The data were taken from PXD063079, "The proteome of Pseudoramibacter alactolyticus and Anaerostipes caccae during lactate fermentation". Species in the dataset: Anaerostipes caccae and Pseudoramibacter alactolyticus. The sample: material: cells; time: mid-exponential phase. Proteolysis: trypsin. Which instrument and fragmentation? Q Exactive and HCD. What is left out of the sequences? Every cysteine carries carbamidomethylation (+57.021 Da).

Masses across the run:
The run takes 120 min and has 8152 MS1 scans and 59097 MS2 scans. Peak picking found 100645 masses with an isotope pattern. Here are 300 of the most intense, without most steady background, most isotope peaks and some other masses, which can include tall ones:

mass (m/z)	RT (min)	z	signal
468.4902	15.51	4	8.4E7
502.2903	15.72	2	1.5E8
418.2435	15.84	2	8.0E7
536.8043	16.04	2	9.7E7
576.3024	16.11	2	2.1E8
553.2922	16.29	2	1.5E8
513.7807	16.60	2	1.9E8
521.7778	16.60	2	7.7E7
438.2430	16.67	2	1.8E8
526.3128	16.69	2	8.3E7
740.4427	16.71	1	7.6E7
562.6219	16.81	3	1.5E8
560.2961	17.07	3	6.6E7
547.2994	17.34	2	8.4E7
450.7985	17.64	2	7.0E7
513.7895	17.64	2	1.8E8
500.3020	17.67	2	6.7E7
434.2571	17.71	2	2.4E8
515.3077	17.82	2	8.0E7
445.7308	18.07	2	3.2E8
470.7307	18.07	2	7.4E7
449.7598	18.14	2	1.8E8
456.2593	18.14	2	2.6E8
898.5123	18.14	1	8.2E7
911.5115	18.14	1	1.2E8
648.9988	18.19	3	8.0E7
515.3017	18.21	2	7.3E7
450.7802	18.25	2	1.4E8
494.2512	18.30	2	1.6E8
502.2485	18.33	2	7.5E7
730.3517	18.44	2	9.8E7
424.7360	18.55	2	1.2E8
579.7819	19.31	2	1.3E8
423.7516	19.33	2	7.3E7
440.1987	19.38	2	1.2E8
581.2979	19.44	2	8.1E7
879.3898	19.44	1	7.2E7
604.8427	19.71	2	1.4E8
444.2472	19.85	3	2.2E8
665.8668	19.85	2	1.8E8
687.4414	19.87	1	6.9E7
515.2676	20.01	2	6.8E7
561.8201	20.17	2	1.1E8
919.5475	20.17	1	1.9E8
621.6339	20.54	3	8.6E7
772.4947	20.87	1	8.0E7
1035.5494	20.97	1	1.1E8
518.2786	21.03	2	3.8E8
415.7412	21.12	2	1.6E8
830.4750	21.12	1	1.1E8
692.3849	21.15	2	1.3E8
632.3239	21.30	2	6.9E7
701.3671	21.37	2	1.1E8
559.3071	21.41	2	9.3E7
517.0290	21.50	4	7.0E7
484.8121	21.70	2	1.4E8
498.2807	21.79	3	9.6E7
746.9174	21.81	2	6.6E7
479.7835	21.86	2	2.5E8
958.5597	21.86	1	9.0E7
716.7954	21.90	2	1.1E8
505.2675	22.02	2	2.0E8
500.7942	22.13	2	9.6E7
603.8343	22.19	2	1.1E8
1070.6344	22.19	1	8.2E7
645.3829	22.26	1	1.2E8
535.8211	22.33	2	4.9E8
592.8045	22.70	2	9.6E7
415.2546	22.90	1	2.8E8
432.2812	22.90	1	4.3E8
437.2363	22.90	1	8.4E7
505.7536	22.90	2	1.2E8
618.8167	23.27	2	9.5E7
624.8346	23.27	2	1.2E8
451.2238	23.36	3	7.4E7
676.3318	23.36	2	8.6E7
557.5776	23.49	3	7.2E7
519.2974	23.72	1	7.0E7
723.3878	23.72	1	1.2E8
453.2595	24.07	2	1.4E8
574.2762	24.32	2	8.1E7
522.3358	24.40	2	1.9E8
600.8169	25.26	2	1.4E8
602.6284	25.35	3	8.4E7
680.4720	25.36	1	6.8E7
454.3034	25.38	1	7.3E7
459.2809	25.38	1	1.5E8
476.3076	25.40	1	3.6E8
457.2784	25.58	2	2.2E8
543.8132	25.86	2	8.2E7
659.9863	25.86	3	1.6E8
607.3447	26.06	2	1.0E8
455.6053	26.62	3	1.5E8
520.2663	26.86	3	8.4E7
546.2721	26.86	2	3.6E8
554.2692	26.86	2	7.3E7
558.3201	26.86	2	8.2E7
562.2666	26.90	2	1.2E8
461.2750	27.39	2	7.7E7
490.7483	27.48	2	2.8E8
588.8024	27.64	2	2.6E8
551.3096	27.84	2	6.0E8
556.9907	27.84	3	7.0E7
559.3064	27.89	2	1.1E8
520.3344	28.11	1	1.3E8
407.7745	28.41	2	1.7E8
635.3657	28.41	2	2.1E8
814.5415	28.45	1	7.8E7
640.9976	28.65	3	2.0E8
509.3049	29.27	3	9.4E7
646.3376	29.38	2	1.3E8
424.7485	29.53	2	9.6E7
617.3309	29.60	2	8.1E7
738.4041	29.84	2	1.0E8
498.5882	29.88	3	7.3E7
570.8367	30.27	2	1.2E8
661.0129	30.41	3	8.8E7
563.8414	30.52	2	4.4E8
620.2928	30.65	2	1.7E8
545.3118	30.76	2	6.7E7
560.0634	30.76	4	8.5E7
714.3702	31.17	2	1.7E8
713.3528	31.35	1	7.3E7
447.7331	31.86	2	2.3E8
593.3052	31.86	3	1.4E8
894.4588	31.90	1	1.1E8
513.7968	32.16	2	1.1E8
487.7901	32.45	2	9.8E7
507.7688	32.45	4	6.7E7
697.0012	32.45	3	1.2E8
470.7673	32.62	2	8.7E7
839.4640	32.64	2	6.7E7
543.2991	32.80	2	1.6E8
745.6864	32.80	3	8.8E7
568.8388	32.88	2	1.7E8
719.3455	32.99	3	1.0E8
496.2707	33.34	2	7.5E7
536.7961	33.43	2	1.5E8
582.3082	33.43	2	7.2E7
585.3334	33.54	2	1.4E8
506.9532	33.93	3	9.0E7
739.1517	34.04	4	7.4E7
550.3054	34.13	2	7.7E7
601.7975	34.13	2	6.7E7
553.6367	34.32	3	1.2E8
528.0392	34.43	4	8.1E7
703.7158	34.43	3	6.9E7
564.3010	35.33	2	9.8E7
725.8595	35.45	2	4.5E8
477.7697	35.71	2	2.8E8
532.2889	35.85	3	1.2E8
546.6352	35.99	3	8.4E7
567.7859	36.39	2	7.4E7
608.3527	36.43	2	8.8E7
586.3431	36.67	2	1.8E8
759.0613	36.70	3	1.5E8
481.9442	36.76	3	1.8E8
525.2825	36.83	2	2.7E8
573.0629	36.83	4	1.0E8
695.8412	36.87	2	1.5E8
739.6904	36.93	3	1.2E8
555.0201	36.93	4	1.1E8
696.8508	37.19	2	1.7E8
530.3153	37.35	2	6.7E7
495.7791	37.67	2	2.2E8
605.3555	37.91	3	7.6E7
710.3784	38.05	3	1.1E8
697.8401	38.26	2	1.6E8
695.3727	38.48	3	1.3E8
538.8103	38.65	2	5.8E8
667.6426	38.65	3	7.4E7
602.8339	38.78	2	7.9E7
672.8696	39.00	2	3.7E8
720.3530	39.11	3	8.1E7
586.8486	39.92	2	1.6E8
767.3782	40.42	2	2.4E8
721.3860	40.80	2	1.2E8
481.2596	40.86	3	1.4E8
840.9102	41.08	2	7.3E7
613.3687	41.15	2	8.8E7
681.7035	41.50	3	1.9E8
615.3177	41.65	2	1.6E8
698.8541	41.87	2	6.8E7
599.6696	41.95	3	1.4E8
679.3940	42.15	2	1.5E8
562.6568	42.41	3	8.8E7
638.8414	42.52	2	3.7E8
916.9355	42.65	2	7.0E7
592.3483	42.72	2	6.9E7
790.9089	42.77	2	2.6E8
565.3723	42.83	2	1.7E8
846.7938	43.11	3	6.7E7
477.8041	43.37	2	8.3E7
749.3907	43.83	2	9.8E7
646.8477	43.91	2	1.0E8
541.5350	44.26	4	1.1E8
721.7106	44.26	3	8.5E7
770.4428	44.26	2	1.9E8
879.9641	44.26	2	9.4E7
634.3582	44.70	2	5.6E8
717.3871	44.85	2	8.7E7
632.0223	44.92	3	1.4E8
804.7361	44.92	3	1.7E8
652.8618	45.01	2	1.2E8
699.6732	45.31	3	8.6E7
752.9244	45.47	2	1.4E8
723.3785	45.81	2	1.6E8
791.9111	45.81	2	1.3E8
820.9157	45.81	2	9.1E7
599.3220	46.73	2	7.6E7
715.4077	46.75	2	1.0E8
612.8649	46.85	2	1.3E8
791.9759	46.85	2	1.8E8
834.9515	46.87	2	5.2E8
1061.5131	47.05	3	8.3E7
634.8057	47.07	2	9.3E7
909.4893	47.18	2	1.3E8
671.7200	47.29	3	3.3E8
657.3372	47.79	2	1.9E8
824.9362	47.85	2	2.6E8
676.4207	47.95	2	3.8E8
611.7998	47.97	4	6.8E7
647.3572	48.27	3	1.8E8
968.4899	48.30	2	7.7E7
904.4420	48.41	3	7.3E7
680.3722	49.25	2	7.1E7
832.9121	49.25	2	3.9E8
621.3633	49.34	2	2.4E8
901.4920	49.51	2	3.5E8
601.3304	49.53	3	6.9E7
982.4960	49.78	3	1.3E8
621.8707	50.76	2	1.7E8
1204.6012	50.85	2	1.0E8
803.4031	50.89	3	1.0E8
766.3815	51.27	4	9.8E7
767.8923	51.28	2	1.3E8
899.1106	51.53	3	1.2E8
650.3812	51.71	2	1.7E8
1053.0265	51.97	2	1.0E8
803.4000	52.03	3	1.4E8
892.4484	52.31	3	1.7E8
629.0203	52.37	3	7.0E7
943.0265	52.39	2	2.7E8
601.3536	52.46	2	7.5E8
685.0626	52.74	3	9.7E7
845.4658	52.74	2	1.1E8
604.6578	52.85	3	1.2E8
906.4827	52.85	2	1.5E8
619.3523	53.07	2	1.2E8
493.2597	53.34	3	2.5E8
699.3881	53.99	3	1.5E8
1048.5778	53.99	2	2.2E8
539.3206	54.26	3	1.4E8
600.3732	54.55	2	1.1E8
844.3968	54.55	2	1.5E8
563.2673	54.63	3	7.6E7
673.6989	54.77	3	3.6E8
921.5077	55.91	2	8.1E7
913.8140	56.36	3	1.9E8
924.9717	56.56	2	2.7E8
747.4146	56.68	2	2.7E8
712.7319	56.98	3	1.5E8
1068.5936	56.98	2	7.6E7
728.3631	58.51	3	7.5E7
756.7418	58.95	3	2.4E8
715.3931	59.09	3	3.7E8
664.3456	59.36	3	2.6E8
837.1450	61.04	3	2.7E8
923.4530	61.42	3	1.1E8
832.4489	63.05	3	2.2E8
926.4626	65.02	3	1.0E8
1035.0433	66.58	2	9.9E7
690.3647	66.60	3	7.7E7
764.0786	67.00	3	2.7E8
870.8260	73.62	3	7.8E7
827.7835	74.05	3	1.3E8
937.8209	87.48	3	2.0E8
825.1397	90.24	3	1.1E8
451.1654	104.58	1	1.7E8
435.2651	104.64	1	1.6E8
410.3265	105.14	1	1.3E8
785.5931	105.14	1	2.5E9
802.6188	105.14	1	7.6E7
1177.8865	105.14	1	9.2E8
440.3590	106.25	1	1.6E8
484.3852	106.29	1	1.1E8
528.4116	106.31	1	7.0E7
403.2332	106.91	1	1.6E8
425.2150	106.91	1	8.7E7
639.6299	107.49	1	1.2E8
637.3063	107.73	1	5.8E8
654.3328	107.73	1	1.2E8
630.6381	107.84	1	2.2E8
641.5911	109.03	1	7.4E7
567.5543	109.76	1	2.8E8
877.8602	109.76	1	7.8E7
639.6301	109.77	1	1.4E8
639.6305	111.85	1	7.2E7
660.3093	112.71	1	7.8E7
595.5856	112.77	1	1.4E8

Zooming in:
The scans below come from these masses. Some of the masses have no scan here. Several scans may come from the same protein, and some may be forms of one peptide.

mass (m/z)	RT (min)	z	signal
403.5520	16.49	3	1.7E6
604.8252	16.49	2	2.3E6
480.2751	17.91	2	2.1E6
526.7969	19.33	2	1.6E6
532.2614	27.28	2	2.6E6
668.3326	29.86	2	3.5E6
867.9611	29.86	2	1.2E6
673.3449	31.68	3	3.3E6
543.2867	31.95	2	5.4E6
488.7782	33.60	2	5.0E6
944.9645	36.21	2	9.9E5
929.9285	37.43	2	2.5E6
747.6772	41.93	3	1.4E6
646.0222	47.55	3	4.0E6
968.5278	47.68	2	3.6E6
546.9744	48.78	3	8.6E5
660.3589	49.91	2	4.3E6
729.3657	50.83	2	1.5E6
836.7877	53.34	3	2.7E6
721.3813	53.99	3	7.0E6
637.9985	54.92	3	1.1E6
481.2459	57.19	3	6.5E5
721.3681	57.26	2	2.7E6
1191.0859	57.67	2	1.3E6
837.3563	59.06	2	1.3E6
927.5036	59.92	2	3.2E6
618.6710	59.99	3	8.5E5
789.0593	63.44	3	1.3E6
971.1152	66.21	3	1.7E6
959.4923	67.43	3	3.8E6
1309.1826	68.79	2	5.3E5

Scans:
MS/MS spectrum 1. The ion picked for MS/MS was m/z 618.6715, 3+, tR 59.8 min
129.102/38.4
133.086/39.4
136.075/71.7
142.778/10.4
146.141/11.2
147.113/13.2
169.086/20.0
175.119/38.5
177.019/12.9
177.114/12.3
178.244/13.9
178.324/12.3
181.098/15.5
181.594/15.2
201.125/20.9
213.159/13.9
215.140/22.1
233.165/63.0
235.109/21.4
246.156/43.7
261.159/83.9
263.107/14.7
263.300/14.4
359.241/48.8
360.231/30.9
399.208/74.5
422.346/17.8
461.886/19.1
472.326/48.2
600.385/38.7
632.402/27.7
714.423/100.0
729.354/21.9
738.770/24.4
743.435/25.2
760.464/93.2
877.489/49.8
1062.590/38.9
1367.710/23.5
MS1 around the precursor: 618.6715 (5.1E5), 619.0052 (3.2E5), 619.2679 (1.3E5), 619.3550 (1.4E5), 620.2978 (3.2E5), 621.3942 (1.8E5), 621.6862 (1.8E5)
Explained peaks: y6 = 714.423, b2 = 261.159, imm Y = 136.075, a2 = 233.165, y7 = 877.489, y3 = 359.241, y4 = 472.326, y2 = 246.156, y5 = 600.385, y1 = 175.119, b3 = 360.231, LV internal = 213.159
Proposed sequence: FLVLDFGGQYNQLIAR
Posterior probability: 99%

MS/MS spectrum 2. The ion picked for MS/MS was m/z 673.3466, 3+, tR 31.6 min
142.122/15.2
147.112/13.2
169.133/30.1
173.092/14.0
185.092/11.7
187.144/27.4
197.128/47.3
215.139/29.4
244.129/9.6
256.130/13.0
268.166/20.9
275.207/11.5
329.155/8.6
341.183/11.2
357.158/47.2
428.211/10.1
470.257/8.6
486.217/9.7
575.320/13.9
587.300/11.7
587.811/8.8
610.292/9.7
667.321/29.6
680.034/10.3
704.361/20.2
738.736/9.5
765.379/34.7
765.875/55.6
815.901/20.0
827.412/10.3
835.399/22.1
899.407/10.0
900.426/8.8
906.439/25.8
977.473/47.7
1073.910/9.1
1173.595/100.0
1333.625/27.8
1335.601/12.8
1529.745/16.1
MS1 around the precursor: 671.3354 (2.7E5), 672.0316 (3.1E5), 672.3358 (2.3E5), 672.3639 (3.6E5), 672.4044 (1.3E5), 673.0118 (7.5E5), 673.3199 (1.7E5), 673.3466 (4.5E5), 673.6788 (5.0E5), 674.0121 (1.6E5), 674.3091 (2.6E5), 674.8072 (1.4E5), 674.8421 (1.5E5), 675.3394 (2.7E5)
Explained peaks: y11 = 1173.595, y14²⁺ 13C = 765.875, y9 = 977.473, b2-H2O = 197.128, PVC internal = 357.158, y14²⁺ = 765.379, y12²⁺ = 667.321, b2 = 215.139, y12 = 1333.625, a2 = 187.144, y8 = 906.439, y7 = 835.399, b3-H2O = 268.166, y6 = 704.361, y15²⁺ = 815.901, y14 = 1529.745, TA internal = 173.092, y5 = 575.320, y1 = 147.112, y11²⁺ = 587.300, y2 = 275.207, DK internal = 244.129, b5-H2O = 470.257
Proposed sequence: ITATTPVCPVAAMENADKK selected as M+1
Posterior probability: 99%

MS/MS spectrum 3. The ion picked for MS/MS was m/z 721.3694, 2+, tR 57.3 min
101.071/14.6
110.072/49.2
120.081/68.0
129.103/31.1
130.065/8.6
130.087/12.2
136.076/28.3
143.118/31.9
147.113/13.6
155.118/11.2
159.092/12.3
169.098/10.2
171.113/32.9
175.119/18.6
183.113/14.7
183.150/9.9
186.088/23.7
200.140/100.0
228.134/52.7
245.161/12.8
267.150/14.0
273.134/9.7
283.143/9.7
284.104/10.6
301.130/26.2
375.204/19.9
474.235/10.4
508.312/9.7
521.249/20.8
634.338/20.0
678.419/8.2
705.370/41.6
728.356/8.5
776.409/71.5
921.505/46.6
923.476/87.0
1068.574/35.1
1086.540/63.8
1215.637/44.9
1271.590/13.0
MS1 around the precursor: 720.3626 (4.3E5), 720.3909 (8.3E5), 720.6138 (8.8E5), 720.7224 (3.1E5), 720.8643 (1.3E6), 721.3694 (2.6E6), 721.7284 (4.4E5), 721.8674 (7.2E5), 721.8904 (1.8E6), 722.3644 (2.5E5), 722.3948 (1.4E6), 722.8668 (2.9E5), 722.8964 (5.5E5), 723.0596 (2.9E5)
Explained peaks: a3 = 200.140, y8 = 923.476, y7 = 776.409, imm F = 120.081, y9 = 1086.540, b3 = 228.134, y6 = 705.370, b2 = 171.113, a2 = 143.118, imm Y = 136.076, GQ internal = 186.088, y4 = 521.249, y5 = 634.338, y1 = 175.119, imm Q = 101.071
Proposed sequence: GLGQYFAALTNMR
Posterior probability: 99%
Likely interfering peptide: NIFFGGEGLFLTK (2+, m/z 721.89): y1 = 147.113, b3 = 375.204, y4 = 508.312, y6 = 678.419, y9 = 921.505, y10 = 1068.574, y11 = 1215.637

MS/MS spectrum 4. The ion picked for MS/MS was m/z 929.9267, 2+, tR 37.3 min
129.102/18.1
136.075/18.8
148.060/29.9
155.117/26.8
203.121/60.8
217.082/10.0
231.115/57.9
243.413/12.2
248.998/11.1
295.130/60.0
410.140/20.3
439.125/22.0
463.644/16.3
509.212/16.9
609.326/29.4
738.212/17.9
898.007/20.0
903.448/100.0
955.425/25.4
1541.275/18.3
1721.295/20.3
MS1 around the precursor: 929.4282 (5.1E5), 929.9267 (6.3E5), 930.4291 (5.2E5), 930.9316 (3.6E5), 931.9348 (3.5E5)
Explained peaks: y8 = 903.448, a2 = 203.121, y2 = 295.130, b2 = 231.115, y1 = 148.060, PPATIE internal = 609.326, MYD internal = 410.140, imm Y = 136.075, b4 = 509.212
Proposed sequence: VMYDCTGKPPATIEFE selected as M+1
Posterior probability: 90%

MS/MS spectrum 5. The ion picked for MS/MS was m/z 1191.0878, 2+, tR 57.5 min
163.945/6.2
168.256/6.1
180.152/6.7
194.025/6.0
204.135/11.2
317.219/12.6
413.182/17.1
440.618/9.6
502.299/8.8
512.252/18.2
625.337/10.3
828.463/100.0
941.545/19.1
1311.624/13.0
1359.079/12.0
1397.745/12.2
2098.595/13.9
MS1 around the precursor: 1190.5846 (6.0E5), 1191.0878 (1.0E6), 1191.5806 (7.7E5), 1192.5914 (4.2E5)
Explained peaks: y7 = 828.463, y8 = 941.545, PWEV internal = 512.252, PWE internal = 413.182, y3 = 317.219, y13 = 1397.745, y2 = 204.135, PWEVL internal = 625.337
Proposed sequence: AVNTSDFM(ox)TADAAQIPWEVLGK selected as M+1
Posterior probability: 60%

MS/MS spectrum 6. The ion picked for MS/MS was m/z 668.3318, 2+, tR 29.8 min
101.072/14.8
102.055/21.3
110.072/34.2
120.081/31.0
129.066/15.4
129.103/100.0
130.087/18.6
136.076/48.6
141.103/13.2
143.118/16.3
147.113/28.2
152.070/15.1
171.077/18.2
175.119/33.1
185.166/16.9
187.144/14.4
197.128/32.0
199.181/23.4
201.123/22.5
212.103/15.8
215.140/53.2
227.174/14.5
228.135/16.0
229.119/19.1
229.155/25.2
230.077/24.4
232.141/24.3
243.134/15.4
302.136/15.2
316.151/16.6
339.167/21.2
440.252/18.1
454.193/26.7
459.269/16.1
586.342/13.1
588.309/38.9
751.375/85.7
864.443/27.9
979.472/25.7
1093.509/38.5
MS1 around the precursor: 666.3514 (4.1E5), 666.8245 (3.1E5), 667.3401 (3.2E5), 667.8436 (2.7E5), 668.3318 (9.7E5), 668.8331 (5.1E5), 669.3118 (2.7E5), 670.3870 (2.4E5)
Explained peaks: y6 = 751.375, a2 = 215.140, imm Y = 136.076, y5 = 588.309, y9 = 1093.509, y1 = 175.119, y7 = 864.443, b4-H2O = 454.193, y8 = 979.472, ND internal = 230.077, y2 = 232.141, DL-CO internal = 201.123, a1 = 102.055, b3-H2O = 339.167, DL internal = 229.119, y4 = 459.269, LN internal = 228.135, b2 = 243.134, imm Q = 101.072
Proposed sequence: ELNDLYEQVGR
Posterior probability: 99%

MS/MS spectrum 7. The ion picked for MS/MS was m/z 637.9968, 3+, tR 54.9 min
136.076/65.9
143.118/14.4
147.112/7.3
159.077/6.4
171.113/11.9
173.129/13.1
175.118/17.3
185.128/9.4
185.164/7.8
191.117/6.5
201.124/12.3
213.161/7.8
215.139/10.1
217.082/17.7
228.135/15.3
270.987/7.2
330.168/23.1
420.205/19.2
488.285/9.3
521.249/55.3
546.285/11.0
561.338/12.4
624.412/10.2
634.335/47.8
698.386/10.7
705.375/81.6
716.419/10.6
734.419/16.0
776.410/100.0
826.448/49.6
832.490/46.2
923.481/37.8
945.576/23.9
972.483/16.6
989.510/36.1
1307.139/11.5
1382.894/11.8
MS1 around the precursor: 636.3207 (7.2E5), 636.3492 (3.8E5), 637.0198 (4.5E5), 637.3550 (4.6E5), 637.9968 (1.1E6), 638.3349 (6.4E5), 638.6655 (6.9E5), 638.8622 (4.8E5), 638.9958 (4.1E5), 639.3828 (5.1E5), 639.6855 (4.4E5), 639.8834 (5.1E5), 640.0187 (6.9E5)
Relative to scan 3, this peptide measures about 470.24 Da heavier. The peaks in common include that scan's y1, y4, y5, y6, y7 and y8. Shifted by that mass: scan 3's b3 to 698.386 (b8 here).
Explained peaks: y7 = 776.410, y6 = 705.375, imm Y = 136.076, y4 = 521.249, b9 = 826.448, y5 = 634.335, y8 = 923.481, b10 = 989.510, y3 = 420.205, y1 = 175.118, b10-NH3 = 972.483, b3 = 228.135, GL-CO internal = 143.118, GL internal = 171.113, b8 = 698.386, LT internal = 215.139, AL internal = 185.128
Proposed sequence: AGVDKGLGQYFAALTNMR
Posterior probability: 99%

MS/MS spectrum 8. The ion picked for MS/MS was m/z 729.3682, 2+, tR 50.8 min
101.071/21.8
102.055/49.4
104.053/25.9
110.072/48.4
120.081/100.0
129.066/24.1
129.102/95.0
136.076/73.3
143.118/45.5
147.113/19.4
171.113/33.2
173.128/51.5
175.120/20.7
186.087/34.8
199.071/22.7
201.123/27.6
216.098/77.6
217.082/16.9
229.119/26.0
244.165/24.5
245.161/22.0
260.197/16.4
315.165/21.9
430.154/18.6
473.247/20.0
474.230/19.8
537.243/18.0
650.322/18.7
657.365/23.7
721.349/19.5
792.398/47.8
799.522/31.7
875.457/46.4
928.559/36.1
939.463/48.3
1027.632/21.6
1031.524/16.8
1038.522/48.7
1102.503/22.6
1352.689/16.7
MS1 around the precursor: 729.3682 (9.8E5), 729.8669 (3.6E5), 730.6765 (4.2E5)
Relative to scan 3, this peptide measures about 16.00 Da heavier. Recurring here: scan 3's b2 and y1. Shifted by that mass: that scan's y4 to 537.243, y5 to 650.322, y7 to 792.398, y8 to 939.463.
Explained peaks: imm F = 120.081, imm Y = 136.076, y8 = 939.463, y7 = 792.398, a2 = 143.118, b2 = 171.113, imm M = 104.053, y6-CH4SO = 657.365, imm Q = 101.071, y1 = 175.120, y4-CH4SO = 473.247, y6 = 721.349, y5 = 650.322, y4 = 537.243
Proposed sequence: GLGQYFAALTNM(ox)R
Posterior probability: 99%

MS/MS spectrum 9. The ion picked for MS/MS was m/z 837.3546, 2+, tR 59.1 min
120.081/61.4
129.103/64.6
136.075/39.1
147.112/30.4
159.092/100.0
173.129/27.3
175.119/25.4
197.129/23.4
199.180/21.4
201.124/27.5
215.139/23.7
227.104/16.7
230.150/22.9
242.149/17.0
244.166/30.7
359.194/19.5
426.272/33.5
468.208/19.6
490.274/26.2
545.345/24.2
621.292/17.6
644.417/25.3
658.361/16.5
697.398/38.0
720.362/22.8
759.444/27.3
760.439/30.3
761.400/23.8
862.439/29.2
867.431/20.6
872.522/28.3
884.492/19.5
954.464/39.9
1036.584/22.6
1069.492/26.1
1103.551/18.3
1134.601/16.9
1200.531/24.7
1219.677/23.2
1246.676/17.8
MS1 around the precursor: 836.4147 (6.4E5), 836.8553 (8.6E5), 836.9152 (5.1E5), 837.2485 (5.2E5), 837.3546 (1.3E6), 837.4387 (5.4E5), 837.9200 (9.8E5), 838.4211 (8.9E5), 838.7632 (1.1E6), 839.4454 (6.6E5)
Explained peaks: imm W = 159.092, y1-H2O = 129.103, imm F = 120.081, y8 = 954.464, y1 = 147.112, y9 = 1069.492, y10 = 1200.531, y6 = 720.362, y7 = 867.431, y5 = 621.292
Proposed sequence: GDWNMDSFVDDMIK selected as M+1
Posterior probability: 98%

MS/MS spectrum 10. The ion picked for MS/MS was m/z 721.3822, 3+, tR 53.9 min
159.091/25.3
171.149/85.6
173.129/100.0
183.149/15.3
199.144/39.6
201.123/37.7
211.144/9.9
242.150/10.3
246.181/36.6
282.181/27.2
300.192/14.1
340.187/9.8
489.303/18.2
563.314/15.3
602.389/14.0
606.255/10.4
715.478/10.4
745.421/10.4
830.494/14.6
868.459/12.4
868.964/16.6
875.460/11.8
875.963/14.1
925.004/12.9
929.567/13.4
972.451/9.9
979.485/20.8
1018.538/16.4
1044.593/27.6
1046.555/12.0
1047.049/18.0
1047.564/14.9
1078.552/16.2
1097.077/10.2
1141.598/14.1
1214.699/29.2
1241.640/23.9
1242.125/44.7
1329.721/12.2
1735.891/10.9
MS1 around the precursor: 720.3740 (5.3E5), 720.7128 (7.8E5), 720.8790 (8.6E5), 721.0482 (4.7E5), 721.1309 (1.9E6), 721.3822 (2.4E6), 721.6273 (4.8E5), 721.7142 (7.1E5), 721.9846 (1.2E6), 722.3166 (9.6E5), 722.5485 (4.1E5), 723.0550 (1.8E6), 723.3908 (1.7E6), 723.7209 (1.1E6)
Explained peaks: b3 = 282.181, y8 = 979.485, y9 = 1078.552, y16²⁺ 13C = 875.963, y16²⁺ = 875.460
Proposed sequence: IAPMTSVVDAVVTSDLKQCK
Posterior probability: 60%

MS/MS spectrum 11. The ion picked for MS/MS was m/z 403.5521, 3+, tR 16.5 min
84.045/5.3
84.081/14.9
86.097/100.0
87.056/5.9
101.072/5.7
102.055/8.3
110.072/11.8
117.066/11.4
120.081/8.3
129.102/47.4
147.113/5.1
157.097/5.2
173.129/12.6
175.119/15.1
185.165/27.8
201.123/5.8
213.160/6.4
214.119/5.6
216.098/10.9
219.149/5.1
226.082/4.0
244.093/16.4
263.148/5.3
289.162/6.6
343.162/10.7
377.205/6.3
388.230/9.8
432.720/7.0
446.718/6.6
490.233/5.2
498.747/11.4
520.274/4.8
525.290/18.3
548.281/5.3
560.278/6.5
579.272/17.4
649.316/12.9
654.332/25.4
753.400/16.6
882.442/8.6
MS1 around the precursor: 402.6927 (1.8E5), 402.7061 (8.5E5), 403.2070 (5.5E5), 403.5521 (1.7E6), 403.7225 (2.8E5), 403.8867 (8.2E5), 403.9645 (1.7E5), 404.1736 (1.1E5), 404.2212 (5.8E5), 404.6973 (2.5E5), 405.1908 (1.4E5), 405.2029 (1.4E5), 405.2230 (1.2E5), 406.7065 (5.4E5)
Explained peaks: imm L/I = 86.097, a2 = 185.165, y5 = 654.332, y4 = 525.290, y6 = 753.400, NE internal = 244.093, y1 = 175.119, imm H = 110.072, y8²⁺ = 498.747, NE-CO internal = 216.098, VNE internal = 343.162, y3 = 388.230, y7 = 882.442, imm E = 102.055, y7-H2O²⁺ = 432.720, y2 = 289.162, b2 = 213.160, y6²⁺ = 377.205, imm N = 87.056, VN internal = 214.119, y4²⁺ = 263.148, y9²⁺ = 548.281, imm E-H2O = 84.045, y8-NH3²⁺ = 490.233, NE-H2O internal = 226.082
Proposed sequence: IVNEVEHVNR
Posterior probability: 99%

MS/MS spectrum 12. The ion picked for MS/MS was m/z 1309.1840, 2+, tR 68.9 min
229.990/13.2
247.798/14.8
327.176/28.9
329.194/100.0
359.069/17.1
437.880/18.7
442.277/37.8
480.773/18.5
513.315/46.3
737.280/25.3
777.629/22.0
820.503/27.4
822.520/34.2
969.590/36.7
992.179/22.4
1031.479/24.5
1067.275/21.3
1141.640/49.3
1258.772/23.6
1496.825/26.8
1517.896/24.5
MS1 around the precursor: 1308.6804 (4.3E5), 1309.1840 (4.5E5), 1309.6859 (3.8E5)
Explained peaks: nothing assigned
Proposed sequence: unassigned

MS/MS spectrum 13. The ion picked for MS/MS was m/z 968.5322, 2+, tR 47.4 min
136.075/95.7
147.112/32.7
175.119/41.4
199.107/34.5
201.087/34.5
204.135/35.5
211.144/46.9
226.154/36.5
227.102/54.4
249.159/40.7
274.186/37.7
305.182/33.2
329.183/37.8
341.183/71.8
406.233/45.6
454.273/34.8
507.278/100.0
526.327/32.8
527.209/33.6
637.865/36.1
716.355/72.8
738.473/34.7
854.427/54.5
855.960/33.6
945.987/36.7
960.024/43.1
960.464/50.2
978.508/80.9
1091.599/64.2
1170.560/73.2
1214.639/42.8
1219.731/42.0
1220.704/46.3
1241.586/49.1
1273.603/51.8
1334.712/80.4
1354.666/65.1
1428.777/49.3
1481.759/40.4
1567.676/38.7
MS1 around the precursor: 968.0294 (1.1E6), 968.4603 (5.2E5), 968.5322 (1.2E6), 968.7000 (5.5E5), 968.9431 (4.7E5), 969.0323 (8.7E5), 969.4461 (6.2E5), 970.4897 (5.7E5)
Explained peaks: y5 = 507.278, y9 = 978.508, y12 = 1334.712, b6 = 716.355, b3 = 341.183, y10 = 1091.599, b12 = 1428.777, y4 = 406.233, b10 = 1214.639, y13 = 1481.759, b2 = 226.154, y2 = 204.135, b4 = 454.273, y3 = 305.182, y1 = 147.112
Proposed sequence: PKDLFDKIEQTITTTGK selected as M+1
Posterior probability: 99%

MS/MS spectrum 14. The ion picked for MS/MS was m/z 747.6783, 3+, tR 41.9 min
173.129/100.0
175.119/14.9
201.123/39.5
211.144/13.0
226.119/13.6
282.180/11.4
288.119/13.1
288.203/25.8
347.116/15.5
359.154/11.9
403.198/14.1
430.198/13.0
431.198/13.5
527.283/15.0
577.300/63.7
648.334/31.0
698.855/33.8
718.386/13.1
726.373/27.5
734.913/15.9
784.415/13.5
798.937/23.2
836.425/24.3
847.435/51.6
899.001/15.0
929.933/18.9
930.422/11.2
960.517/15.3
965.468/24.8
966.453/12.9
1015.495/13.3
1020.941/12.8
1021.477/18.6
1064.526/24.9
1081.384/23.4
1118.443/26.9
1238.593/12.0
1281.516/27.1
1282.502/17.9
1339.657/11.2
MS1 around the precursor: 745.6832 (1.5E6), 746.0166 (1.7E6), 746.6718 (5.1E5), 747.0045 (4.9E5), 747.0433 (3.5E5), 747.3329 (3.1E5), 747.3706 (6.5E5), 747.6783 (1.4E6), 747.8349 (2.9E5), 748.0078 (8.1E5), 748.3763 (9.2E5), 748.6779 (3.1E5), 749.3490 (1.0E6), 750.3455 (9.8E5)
Explained peaks: a2 = 173.129, y5 = 577.300, y8 = 847.435, b2 = 201.123, y6 = 648.334, b10 = 1281.516, b9 = 1118.443, CW internal = 347.116, y9 = 960.517, y17²⁺ = 1020.941, y11 = 1238.593, y12 = 1339.657
Proposed sequence: TVCWMSHTDYIAQAPEGFK
Posterior probability: 90%

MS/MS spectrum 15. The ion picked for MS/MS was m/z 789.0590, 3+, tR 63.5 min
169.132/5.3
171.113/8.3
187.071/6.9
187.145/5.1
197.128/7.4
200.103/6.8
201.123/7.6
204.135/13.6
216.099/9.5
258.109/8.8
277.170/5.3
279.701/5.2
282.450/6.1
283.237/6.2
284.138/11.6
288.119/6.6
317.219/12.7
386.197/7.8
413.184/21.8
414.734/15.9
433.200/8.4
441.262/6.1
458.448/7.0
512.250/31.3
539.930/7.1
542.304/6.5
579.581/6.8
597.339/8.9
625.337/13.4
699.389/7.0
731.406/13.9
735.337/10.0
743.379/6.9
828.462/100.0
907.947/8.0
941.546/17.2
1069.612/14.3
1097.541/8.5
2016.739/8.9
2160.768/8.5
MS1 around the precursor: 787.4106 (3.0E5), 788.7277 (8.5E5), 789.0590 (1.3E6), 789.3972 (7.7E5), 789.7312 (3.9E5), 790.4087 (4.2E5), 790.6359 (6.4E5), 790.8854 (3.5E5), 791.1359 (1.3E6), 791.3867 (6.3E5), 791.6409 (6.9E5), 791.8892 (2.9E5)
Explained peaks: y7 = 828.462, PWEV internal = 512.250, PWE internal = 413.184, y8 = 941.546, y7²⁺ = 414.734, y9 = 1069.612, y6 = 731.406, y2 = 204.135, PWEVL internal = 625.337, y3 = 317.219, PW internal = 284.138, b7 = 735.337, NT internal = 216.099, y11-H2O²⁺ = 597.339, ADA internal = 258.109, y20²⁺ = 1097.541, b2 = 171.113, b4 = 386.197, AD internal = 187.071, AQ internal = 200.103, TAD internal = 288.119
Proposed sequence: AVNTSDFMTADAAQIPWEVLGK selected as M+1
Posterior probability: 90%

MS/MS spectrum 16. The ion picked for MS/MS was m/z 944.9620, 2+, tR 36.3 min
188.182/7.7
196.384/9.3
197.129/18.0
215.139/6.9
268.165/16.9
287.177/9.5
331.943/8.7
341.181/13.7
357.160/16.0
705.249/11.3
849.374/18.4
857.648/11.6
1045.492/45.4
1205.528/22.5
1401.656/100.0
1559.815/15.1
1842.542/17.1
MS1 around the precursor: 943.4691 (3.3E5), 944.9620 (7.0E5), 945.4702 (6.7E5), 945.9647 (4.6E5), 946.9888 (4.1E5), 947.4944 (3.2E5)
Explained peaks: y13 = 1401.656, y10 = 1045.492, y11 = 1205.528, y8 = 849.374, b2-H2O = 197.129, b3-H2O = 268.165, PVC internal = 357.160, b2 = 215.139
Proposed sequence: ITATTPVCPVAAMENADK
Posterior probability: 90%

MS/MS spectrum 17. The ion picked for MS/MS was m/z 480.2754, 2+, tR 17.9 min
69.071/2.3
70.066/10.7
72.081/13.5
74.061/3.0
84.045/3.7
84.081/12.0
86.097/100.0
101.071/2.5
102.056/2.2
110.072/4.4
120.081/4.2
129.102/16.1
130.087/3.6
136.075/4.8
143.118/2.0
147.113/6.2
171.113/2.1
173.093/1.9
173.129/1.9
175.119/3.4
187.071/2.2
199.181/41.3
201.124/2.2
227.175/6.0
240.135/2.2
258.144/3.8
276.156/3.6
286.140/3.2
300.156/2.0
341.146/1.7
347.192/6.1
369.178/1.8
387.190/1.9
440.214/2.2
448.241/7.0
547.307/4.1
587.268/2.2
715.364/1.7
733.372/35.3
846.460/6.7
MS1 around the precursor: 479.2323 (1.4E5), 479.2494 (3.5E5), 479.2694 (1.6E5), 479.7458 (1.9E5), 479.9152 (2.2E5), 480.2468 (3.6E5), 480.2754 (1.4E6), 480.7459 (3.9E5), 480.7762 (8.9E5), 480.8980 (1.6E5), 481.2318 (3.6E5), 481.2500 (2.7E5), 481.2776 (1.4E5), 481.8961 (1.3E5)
Explained peaks: imm L/I = 86.097, a2 = 199.181, y7 = 733.372, y1-H2O = 129.102, imm V = 72.081, imm K-NH3 = 84.081, y4 = 448.241, y8 = 846.460, y1 = 147.113, y3 = 347.192, b2 = 227.175, y5 = 547.307, y2-H2O = 258.144, imm E-H2O = 84.045, y1-NH3 = 130.087, y2 = 276.156, GEV internal = 286.140, imm T = 74.061, imm E = 102.056, GE internal = 187.071, VT internal = 201.124, IG internal = 171.113, IG-CO internal = 143.118, IGE internal = 300.156, TA internal = 173.093, VT-CO internal = 173.129, GEVT internal = 387.190, y7-H2O = 715.364
Proposed sequence: IIGEVTAEK
Posterior probability: 99%

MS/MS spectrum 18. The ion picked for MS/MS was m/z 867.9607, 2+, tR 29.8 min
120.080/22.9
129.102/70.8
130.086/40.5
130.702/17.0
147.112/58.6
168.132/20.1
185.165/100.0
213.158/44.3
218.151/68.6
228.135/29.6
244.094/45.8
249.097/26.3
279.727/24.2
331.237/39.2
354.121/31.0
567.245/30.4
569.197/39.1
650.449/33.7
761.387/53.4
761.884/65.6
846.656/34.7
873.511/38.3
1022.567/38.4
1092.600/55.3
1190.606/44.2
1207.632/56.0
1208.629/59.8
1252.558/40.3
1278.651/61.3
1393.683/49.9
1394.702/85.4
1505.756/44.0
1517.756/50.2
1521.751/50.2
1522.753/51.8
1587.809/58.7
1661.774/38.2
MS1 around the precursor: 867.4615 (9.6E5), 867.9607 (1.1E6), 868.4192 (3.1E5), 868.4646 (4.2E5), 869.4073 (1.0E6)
Explained peaks: a2 = 185.165, y1-H2O = 129.102, y2 = 218.151, y13²⁺ 13C = 761.884, y11 = 1278.651, y10 13C = 1208.629, b14 = 1587.809, y1 = 147.112, y10 = 1207.632, y9 = 1092.600, y13²⁺ = 761.387, y13 13C = 1522.753, y13 = 1521.751, y12 = 1393.683, QD internal = 244.094, b2 = 213.158, y10-NH3 = 1190.606, y1-NH3 = 130.086, y3 = 331.237, VQ internal = 228.135
Proposed sequence: IVQDADAIYREEIAK selected as M+1
Posterior probability: 99%

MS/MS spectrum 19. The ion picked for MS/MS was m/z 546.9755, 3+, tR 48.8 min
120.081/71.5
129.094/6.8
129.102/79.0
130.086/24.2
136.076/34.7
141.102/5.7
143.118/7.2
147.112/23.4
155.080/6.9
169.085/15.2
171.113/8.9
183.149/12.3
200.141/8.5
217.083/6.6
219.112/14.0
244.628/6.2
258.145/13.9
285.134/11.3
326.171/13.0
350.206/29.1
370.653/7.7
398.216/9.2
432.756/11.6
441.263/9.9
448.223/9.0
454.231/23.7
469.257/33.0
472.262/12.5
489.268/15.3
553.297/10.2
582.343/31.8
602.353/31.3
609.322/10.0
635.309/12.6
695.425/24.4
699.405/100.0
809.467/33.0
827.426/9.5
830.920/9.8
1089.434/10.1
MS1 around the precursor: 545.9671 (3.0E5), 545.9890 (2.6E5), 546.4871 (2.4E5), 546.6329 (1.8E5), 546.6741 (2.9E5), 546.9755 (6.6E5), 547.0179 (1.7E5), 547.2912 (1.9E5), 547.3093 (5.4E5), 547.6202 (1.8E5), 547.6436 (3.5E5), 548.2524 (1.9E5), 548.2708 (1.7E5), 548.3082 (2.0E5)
Explained peaks: y6 = 699.405, y1-H2O = 129.102, imm F = 120.081, b7 = 809.467, b4 = 469.257, b5 = 582.343, y5 = 602.353, y6²⁺ = 350.206, b6 = 695.425, y1-NH3 = 130.086, PLDQ internal = 454.231, y1 = 147.112, y4 = 489.268, AF internal = 219.112, PLD internal = 326.171, IINM internal = 472.262, FH internal = 285.134, PLDQV internal = 553.297, a4 = 441.263
Proposed sequence: LAFHIINMPLDQVK
Posterior probability: 99%

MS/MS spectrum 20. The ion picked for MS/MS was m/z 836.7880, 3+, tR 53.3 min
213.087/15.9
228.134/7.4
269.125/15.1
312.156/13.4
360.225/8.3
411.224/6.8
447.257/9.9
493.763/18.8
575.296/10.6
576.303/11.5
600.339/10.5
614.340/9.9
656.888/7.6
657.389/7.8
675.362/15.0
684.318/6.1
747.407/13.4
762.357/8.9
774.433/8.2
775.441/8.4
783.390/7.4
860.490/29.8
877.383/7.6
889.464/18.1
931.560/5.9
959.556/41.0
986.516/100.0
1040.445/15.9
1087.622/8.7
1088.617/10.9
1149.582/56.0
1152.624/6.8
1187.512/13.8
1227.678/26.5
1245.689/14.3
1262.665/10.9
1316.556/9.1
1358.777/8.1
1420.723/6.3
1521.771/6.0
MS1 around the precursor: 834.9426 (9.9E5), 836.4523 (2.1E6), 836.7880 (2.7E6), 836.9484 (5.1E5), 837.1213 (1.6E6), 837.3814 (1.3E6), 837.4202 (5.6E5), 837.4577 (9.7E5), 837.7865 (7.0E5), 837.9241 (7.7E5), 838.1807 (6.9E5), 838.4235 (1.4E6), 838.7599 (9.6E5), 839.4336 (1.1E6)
Explained peaks: y10 = 986.516, y11 = 1149.582, b9 = 959.556, b8 = 860.490, b12-H2O = 1227.678, y10²⁺ = 493.763, y9 = 889.464, PD internal = 213.087, y7 = 675.362, b12 = 1245.689, b7 = 747.407, PDV internal = 312.156, y6 = 576.303, y12 = 1262.665, b10 13C = 1088.617, y11²⁺ = 575.296, b6 = 600.339, y5 = 447.257, b12-H2O²⁺ = 614.340, b10 = 1087.622, y8 13C = 775.441, y4 = 360.225, y8 = 774.433, b13 = 1358.777, VQ internal = 228.134, PDVV internal = 411.224, b22²⁺ = 1152.624, y14 = 1420.723, a9 = 931.560
Proposed sequence: KIGSVDFLVQGTIYPDVVESGVGK selected as M+1
Posterior probability: 99%

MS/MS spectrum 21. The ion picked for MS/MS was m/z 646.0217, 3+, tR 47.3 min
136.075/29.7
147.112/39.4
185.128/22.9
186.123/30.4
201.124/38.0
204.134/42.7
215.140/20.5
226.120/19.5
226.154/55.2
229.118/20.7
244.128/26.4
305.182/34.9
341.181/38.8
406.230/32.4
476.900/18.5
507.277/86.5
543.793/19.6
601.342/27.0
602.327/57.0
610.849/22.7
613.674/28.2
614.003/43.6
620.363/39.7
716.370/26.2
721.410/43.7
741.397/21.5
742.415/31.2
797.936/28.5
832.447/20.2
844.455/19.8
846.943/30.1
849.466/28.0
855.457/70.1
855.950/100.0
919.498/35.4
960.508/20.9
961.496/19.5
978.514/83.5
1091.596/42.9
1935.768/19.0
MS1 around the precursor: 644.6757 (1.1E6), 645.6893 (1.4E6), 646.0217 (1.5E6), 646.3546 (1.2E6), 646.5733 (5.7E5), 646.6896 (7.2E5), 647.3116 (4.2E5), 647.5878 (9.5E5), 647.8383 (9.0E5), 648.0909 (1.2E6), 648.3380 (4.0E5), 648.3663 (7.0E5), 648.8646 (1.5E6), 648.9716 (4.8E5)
Explained peaks: y5 = 507.277, y9 = 978.514, y15²⁺ = 855.457, b2 = 226.154, y7 = 721.410, y10 = 1091.596, y2 = 204.134, y6 = 620.363, y1 = 147.112, b3 = 341.181, DL-CO internal = 201.124, y16²⁺ = 919.498, y3 = 305.182, y4 = 406.230, y2-H2O = 186.123, y15-NH3²⁺ = 846.943, y14²⁺ = 797.936, y8 = 849.466, b5 = 601.342, KD internal = 244.128, b6 = 716.370, y13²⁺ = 741.397, y9-H2O = 960.508, DL internal = 229.118, TI internal = 215.140, y8-NH3 = 832.447, b7 = 844.455, b9²⁺ = 543.793, y9-NH3 = 961.496
Proposed sequence: PKDLFDKIEQTITTTGK selected as M+1
Posterior probability: 99%

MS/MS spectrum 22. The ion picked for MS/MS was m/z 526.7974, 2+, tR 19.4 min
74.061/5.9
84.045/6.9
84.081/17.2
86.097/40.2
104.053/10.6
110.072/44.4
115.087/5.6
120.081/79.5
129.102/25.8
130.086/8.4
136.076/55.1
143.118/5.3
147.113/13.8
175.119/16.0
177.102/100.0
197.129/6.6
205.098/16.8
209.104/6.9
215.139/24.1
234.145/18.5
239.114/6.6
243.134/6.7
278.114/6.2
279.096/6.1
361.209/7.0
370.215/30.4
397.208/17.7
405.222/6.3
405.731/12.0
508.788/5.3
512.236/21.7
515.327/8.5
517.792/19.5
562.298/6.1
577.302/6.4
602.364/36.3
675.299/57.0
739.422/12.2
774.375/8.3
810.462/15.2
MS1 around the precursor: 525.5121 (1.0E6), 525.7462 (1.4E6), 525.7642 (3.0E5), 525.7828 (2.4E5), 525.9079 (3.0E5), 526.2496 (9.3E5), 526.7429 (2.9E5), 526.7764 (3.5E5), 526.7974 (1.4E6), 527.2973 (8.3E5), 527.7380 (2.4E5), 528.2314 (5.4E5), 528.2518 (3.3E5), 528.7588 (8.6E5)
Explained peaks: imm H = 110.072, imm L/I = 86.097, y5 = 602.364, y6²⁺ = 370.215, a2 = 215.139, parent-H2O²⁺ = 517.792, y1 = 175.119, y7 = 810.462, y6 = 739.422, y7²⁺ = 405.731, y4 = 515.327, y6-H2O²⁺ = 361.209, imm E-H2O = 84.045, b2 = 243.134
Proposed sequence: ELAHSINLR
Posterior probability: 99%

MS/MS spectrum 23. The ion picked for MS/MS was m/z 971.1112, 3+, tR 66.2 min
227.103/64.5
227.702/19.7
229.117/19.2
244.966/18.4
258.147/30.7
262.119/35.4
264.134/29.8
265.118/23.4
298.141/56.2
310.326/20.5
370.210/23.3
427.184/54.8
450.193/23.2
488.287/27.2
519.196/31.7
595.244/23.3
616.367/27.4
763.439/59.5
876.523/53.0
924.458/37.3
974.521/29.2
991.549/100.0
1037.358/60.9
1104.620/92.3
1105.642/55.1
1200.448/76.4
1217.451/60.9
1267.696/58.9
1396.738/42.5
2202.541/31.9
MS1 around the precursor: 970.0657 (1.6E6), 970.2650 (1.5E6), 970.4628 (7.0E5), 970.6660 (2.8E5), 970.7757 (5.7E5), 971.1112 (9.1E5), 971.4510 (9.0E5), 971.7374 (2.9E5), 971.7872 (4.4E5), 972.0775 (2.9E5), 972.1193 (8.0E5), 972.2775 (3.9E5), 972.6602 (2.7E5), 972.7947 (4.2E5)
Explained peaks: y8 = 991.549, y9 = 1104.620, b9-NH3 = 1200.448, PE internal = 227.103, b9 = 1217.451, b8-NH3 = 1037.358, y6 = 763.439, y10 = 1267.696, PEA internal = 298.141, PEAE internal = 427.184, y7 = 876.523, y11 = 1396.738, FN internal = 262.119, b8-NH3²⁺ = 519.196, y2-H2O = 258.147, a2 = 264.134, y8-NH3 = 974.521, y5 = 616.367, LFNL internal = 488.287, ID internal = 229.117
Proposed sequence: QYFESHM(ox)DYPEAEYIDLFNLIEK selected as M+1
Posterior probability: 75%
Alternative assignments: QYFESH(ox)MDYPEAEYIDLFNLIEK selected as M+1, probability 10%
Positional isomers that this scan does not fully resolve.

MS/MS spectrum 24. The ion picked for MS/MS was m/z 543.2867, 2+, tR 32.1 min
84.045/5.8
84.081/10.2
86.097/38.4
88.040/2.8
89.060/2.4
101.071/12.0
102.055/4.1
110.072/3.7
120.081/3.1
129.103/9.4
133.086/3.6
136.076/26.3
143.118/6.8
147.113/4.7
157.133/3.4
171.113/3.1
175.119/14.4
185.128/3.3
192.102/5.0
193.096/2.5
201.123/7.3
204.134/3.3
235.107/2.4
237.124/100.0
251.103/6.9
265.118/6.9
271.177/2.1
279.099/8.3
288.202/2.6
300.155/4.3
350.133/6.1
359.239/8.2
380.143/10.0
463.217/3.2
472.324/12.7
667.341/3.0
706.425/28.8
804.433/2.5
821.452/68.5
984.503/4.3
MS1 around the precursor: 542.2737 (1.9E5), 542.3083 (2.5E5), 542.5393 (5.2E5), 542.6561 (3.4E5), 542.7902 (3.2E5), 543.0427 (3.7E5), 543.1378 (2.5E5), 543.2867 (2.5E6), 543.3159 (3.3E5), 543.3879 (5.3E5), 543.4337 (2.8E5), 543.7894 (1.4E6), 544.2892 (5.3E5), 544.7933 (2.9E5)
Explained peaks: a2 = 237.124, y7 = 821.452, imm L/I = 86.097, y6 = 706.425, imm Y = 136.076, y1 = 175.119, y4 = 472.324, b3 = 380.143, YD internal = 279.099, y3 = 359.239, YD-CO internal = 251.103, b2 = 265.118, DYA internal = 350.133, AI-CO internal = 157.133, AI internal = 185.128, DYAI internal = 463.217, imm D = 88.040, y2 = 288.202, y7-NH3 = 804.433, YA internal = 235.107, y2-NH3 = 271.177
Proposed sequence: TYDYAIALR
Posterior probability: 99%

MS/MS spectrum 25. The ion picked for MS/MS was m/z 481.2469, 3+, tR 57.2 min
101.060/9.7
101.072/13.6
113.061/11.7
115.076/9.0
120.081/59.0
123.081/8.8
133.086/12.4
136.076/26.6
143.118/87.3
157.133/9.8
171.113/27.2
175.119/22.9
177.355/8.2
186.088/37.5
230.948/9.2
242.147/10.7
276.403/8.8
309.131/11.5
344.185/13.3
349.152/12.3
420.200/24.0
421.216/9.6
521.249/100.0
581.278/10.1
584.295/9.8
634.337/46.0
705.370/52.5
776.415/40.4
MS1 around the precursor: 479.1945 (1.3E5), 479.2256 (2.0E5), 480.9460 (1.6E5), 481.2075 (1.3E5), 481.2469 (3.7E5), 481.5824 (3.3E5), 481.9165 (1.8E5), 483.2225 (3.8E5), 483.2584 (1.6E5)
The same neutral mass as scan 3, at another charge and at about the same time. Recurring here: that scan's b2, y1, y4, y5, y6 and y7.
Explained peaks: y4 = 521.249, a2 = 143.118, imm F = 120.081, y6 = 705.370, y5 = 634.337, y7 = 776.415, GQ internal = 186.088, b2 = 171.113, imm Y = 136.076, y3 = 420.200, y1 = 175.119, imm Q = 101.072, y6-H2O²⁺ = 344.185, GQY internal = 349.152
Proposed sequence: GLGQYFAALTNMR
Posterior probability: 99%

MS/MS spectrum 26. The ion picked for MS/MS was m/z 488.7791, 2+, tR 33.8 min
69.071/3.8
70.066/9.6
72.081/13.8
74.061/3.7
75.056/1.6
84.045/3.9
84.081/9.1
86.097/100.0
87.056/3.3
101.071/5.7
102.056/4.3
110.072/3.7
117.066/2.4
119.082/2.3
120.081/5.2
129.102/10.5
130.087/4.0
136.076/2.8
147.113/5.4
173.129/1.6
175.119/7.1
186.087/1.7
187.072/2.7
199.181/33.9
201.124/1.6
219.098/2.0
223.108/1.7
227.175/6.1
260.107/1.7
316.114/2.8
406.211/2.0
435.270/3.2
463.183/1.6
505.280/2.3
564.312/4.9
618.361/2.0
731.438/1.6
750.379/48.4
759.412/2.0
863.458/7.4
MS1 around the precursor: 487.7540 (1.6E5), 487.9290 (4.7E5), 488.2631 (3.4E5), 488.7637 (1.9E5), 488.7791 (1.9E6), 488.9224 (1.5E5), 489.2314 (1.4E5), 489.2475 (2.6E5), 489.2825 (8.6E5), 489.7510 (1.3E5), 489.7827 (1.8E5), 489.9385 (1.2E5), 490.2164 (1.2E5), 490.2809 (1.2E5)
Explained peaks: imm L/I = 86.097, y6 = 750.379, a2 = 199.181, y7 = 863.458, y1 = 175.119, b2 = 227.175, imm F = 120.081, y4 = 564.312, imm E = 102.056, imm E-H2O = 84.045, y3 = 435.270, GEE internal = 316.114, GE internal = 187.072, GEEF internal = 463.183
Proposed sequence: IIGEEFIR
Posterior probability: 99%

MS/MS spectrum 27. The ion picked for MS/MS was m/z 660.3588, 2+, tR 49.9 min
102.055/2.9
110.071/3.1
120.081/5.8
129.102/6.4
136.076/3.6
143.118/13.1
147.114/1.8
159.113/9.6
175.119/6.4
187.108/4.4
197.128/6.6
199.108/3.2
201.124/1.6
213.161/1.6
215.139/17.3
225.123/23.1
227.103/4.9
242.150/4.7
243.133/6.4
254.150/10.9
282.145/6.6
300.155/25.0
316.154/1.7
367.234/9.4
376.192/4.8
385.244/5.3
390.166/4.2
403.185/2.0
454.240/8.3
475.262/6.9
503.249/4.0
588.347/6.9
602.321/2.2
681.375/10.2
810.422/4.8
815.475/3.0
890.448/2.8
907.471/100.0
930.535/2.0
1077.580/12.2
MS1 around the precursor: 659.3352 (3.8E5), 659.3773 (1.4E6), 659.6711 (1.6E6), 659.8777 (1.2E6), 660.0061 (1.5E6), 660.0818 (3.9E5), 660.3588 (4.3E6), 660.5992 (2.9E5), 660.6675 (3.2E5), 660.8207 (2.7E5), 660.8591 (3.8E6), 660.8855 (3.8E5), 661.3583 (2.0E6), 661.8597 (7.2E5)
Explained peaks: y7 = 907.471, b3 = 300.155, b2-H2O = 225.123, a2 = 215.139, y9 = 1077.580, y5 = 681.375, y7²⁺ = 454.240, b3-H2O = 282.145, b2 = 243.133, y1 = 175.119, PE internal = 227.103, y6 = 810.422, PEY internal = 390.166, IPEY internal = 503.249, imm Y = 136.076, PE-CO internal = 199.108, a1 = 102.055, y7-NH3 = 890.448, PEYLV internal = 602.321, LV internal = 213.161
Proposed sequence: ELGIPEYLVMR
Posterior probability: 99%
Likely interfering peptide: SVTDVVDIM(ox)DANILVSGGR (3+, m/z 659.67): b2 = 187.108, y4 = 376.192, b4 = 403.185, y5 = 475.262, y6 = 588.347, y8 = 815.475

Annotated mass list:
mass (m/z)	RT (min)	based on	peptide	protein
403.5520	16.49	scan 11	IVNEVEHVNR	guaA
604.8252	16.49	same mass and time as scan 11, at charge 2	IVNEVEHVNR	guaA
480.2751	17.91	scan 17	IIGEVTAEK	guaA
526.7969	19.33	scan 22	ELAHSINLR	rbfA
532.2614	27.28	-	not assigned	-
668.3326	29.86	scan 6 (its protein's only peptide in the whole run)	ELNDLYEQVGR	Uncharacterized protein (B0MBY5) (rests on one peptide)
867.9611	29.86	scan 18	IVQDADAIYREEIAK selected as M+1	guaA
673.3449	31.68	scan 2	ITATTPVCPVAAMENADKK selected as M+1	guaA
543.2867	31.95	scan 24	TYDYAIALR	guaA
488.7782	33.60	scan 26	IIGEEFIR	guaA
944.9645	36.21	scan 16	ITATTPVCPVAAMENADK	guaA
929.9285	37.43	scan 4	VMYDCTGKPPATIEFE selected as M+1	guaA
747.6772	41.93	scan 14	TVCWMSHTDYIAQAPEGFK	guaA
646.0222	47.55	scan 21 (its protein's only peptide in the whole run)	PKDLFDKIEQTITTTGK selected as M+1	Uncharacterized protein (B0MBY5) (rests on one peptide)
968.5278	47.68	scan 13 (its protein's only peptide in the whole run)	PKDLFDKIEQTITTTGK selected as M+1	Uncharacterized protein (B0MBY5) (rests on one peptide)
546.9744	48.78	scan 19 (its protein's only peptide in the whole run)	LAFHIINMPLDQVK	recR (rests on one peptide)
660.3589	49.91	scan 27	ELGIPEYLVMR	guaA
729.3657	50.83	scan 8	GLGQYFAALTNM(ox)R	guaA
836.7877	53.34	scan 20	KIGSVDFLVQGTIYPDVVESGVGK selected as M+1	guaA
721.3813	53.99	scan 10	IAPMTSVVDAVVTSDLKQCK (uncertain)	rbfA, if the peptide is right
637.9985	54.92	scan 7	AGVDKGLGQYFAALTNMR	guaA
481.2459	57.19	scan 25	GLGQYFAALTNMR	guaA
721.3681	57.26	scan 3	GLGQYFAALTNMR	guaA
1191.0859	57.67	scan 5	AVNTSDFM(ox)TADAAQIPWEVLGK selected as M+1 (uncertain)	guaA, if the peptide is right
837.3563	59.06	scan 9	GDWNMDSFVDDMIK selected as M+1	guaA
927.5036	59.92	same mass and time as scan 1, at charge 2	FLVLDFGGQYNQLIAR	guaA
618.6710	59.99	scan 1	FLVLDFGGQYNQLIAR	guaA
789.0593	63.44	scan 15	AVNTSDFMTADAAQIPWEVLGK selected as M+1	guaA
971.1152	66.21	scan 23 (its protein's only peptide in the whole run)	QYFESHM(ox)DYPEAEYIDLFNLIEK selected as M+1 (site uncertain)	Uncharacterized protein (B0MBY5) (rests on one peptide)
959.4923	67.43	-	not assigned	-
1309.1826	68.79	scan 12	not assigned	-

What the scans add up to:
- Scans 1, 2, 3, 4, 7, 8, 9, 11, 14, 15, 16, 17, 18, 20, 24, 25, 26 and 27: 16 peptides of GMP synthase [glutamine-hydrolyzing] (guaA, B0MFA5, Anaerostipes caccae). These scans cover residues 6-21, 125-162, 194-207, 300-307, 315-338, 378-388, 400-408, 411-443, 453-483 and 488-513 of its 513 residues. Scan 5 may belong here too.
- Scans 6, 13, 21 and 23: 3 peptides of Uncharacterized protein (ANACAC_00928, B0MBY5, Anaerostipes caccae). These scans cover residues 2-18 and 43-76 of its 96 residues.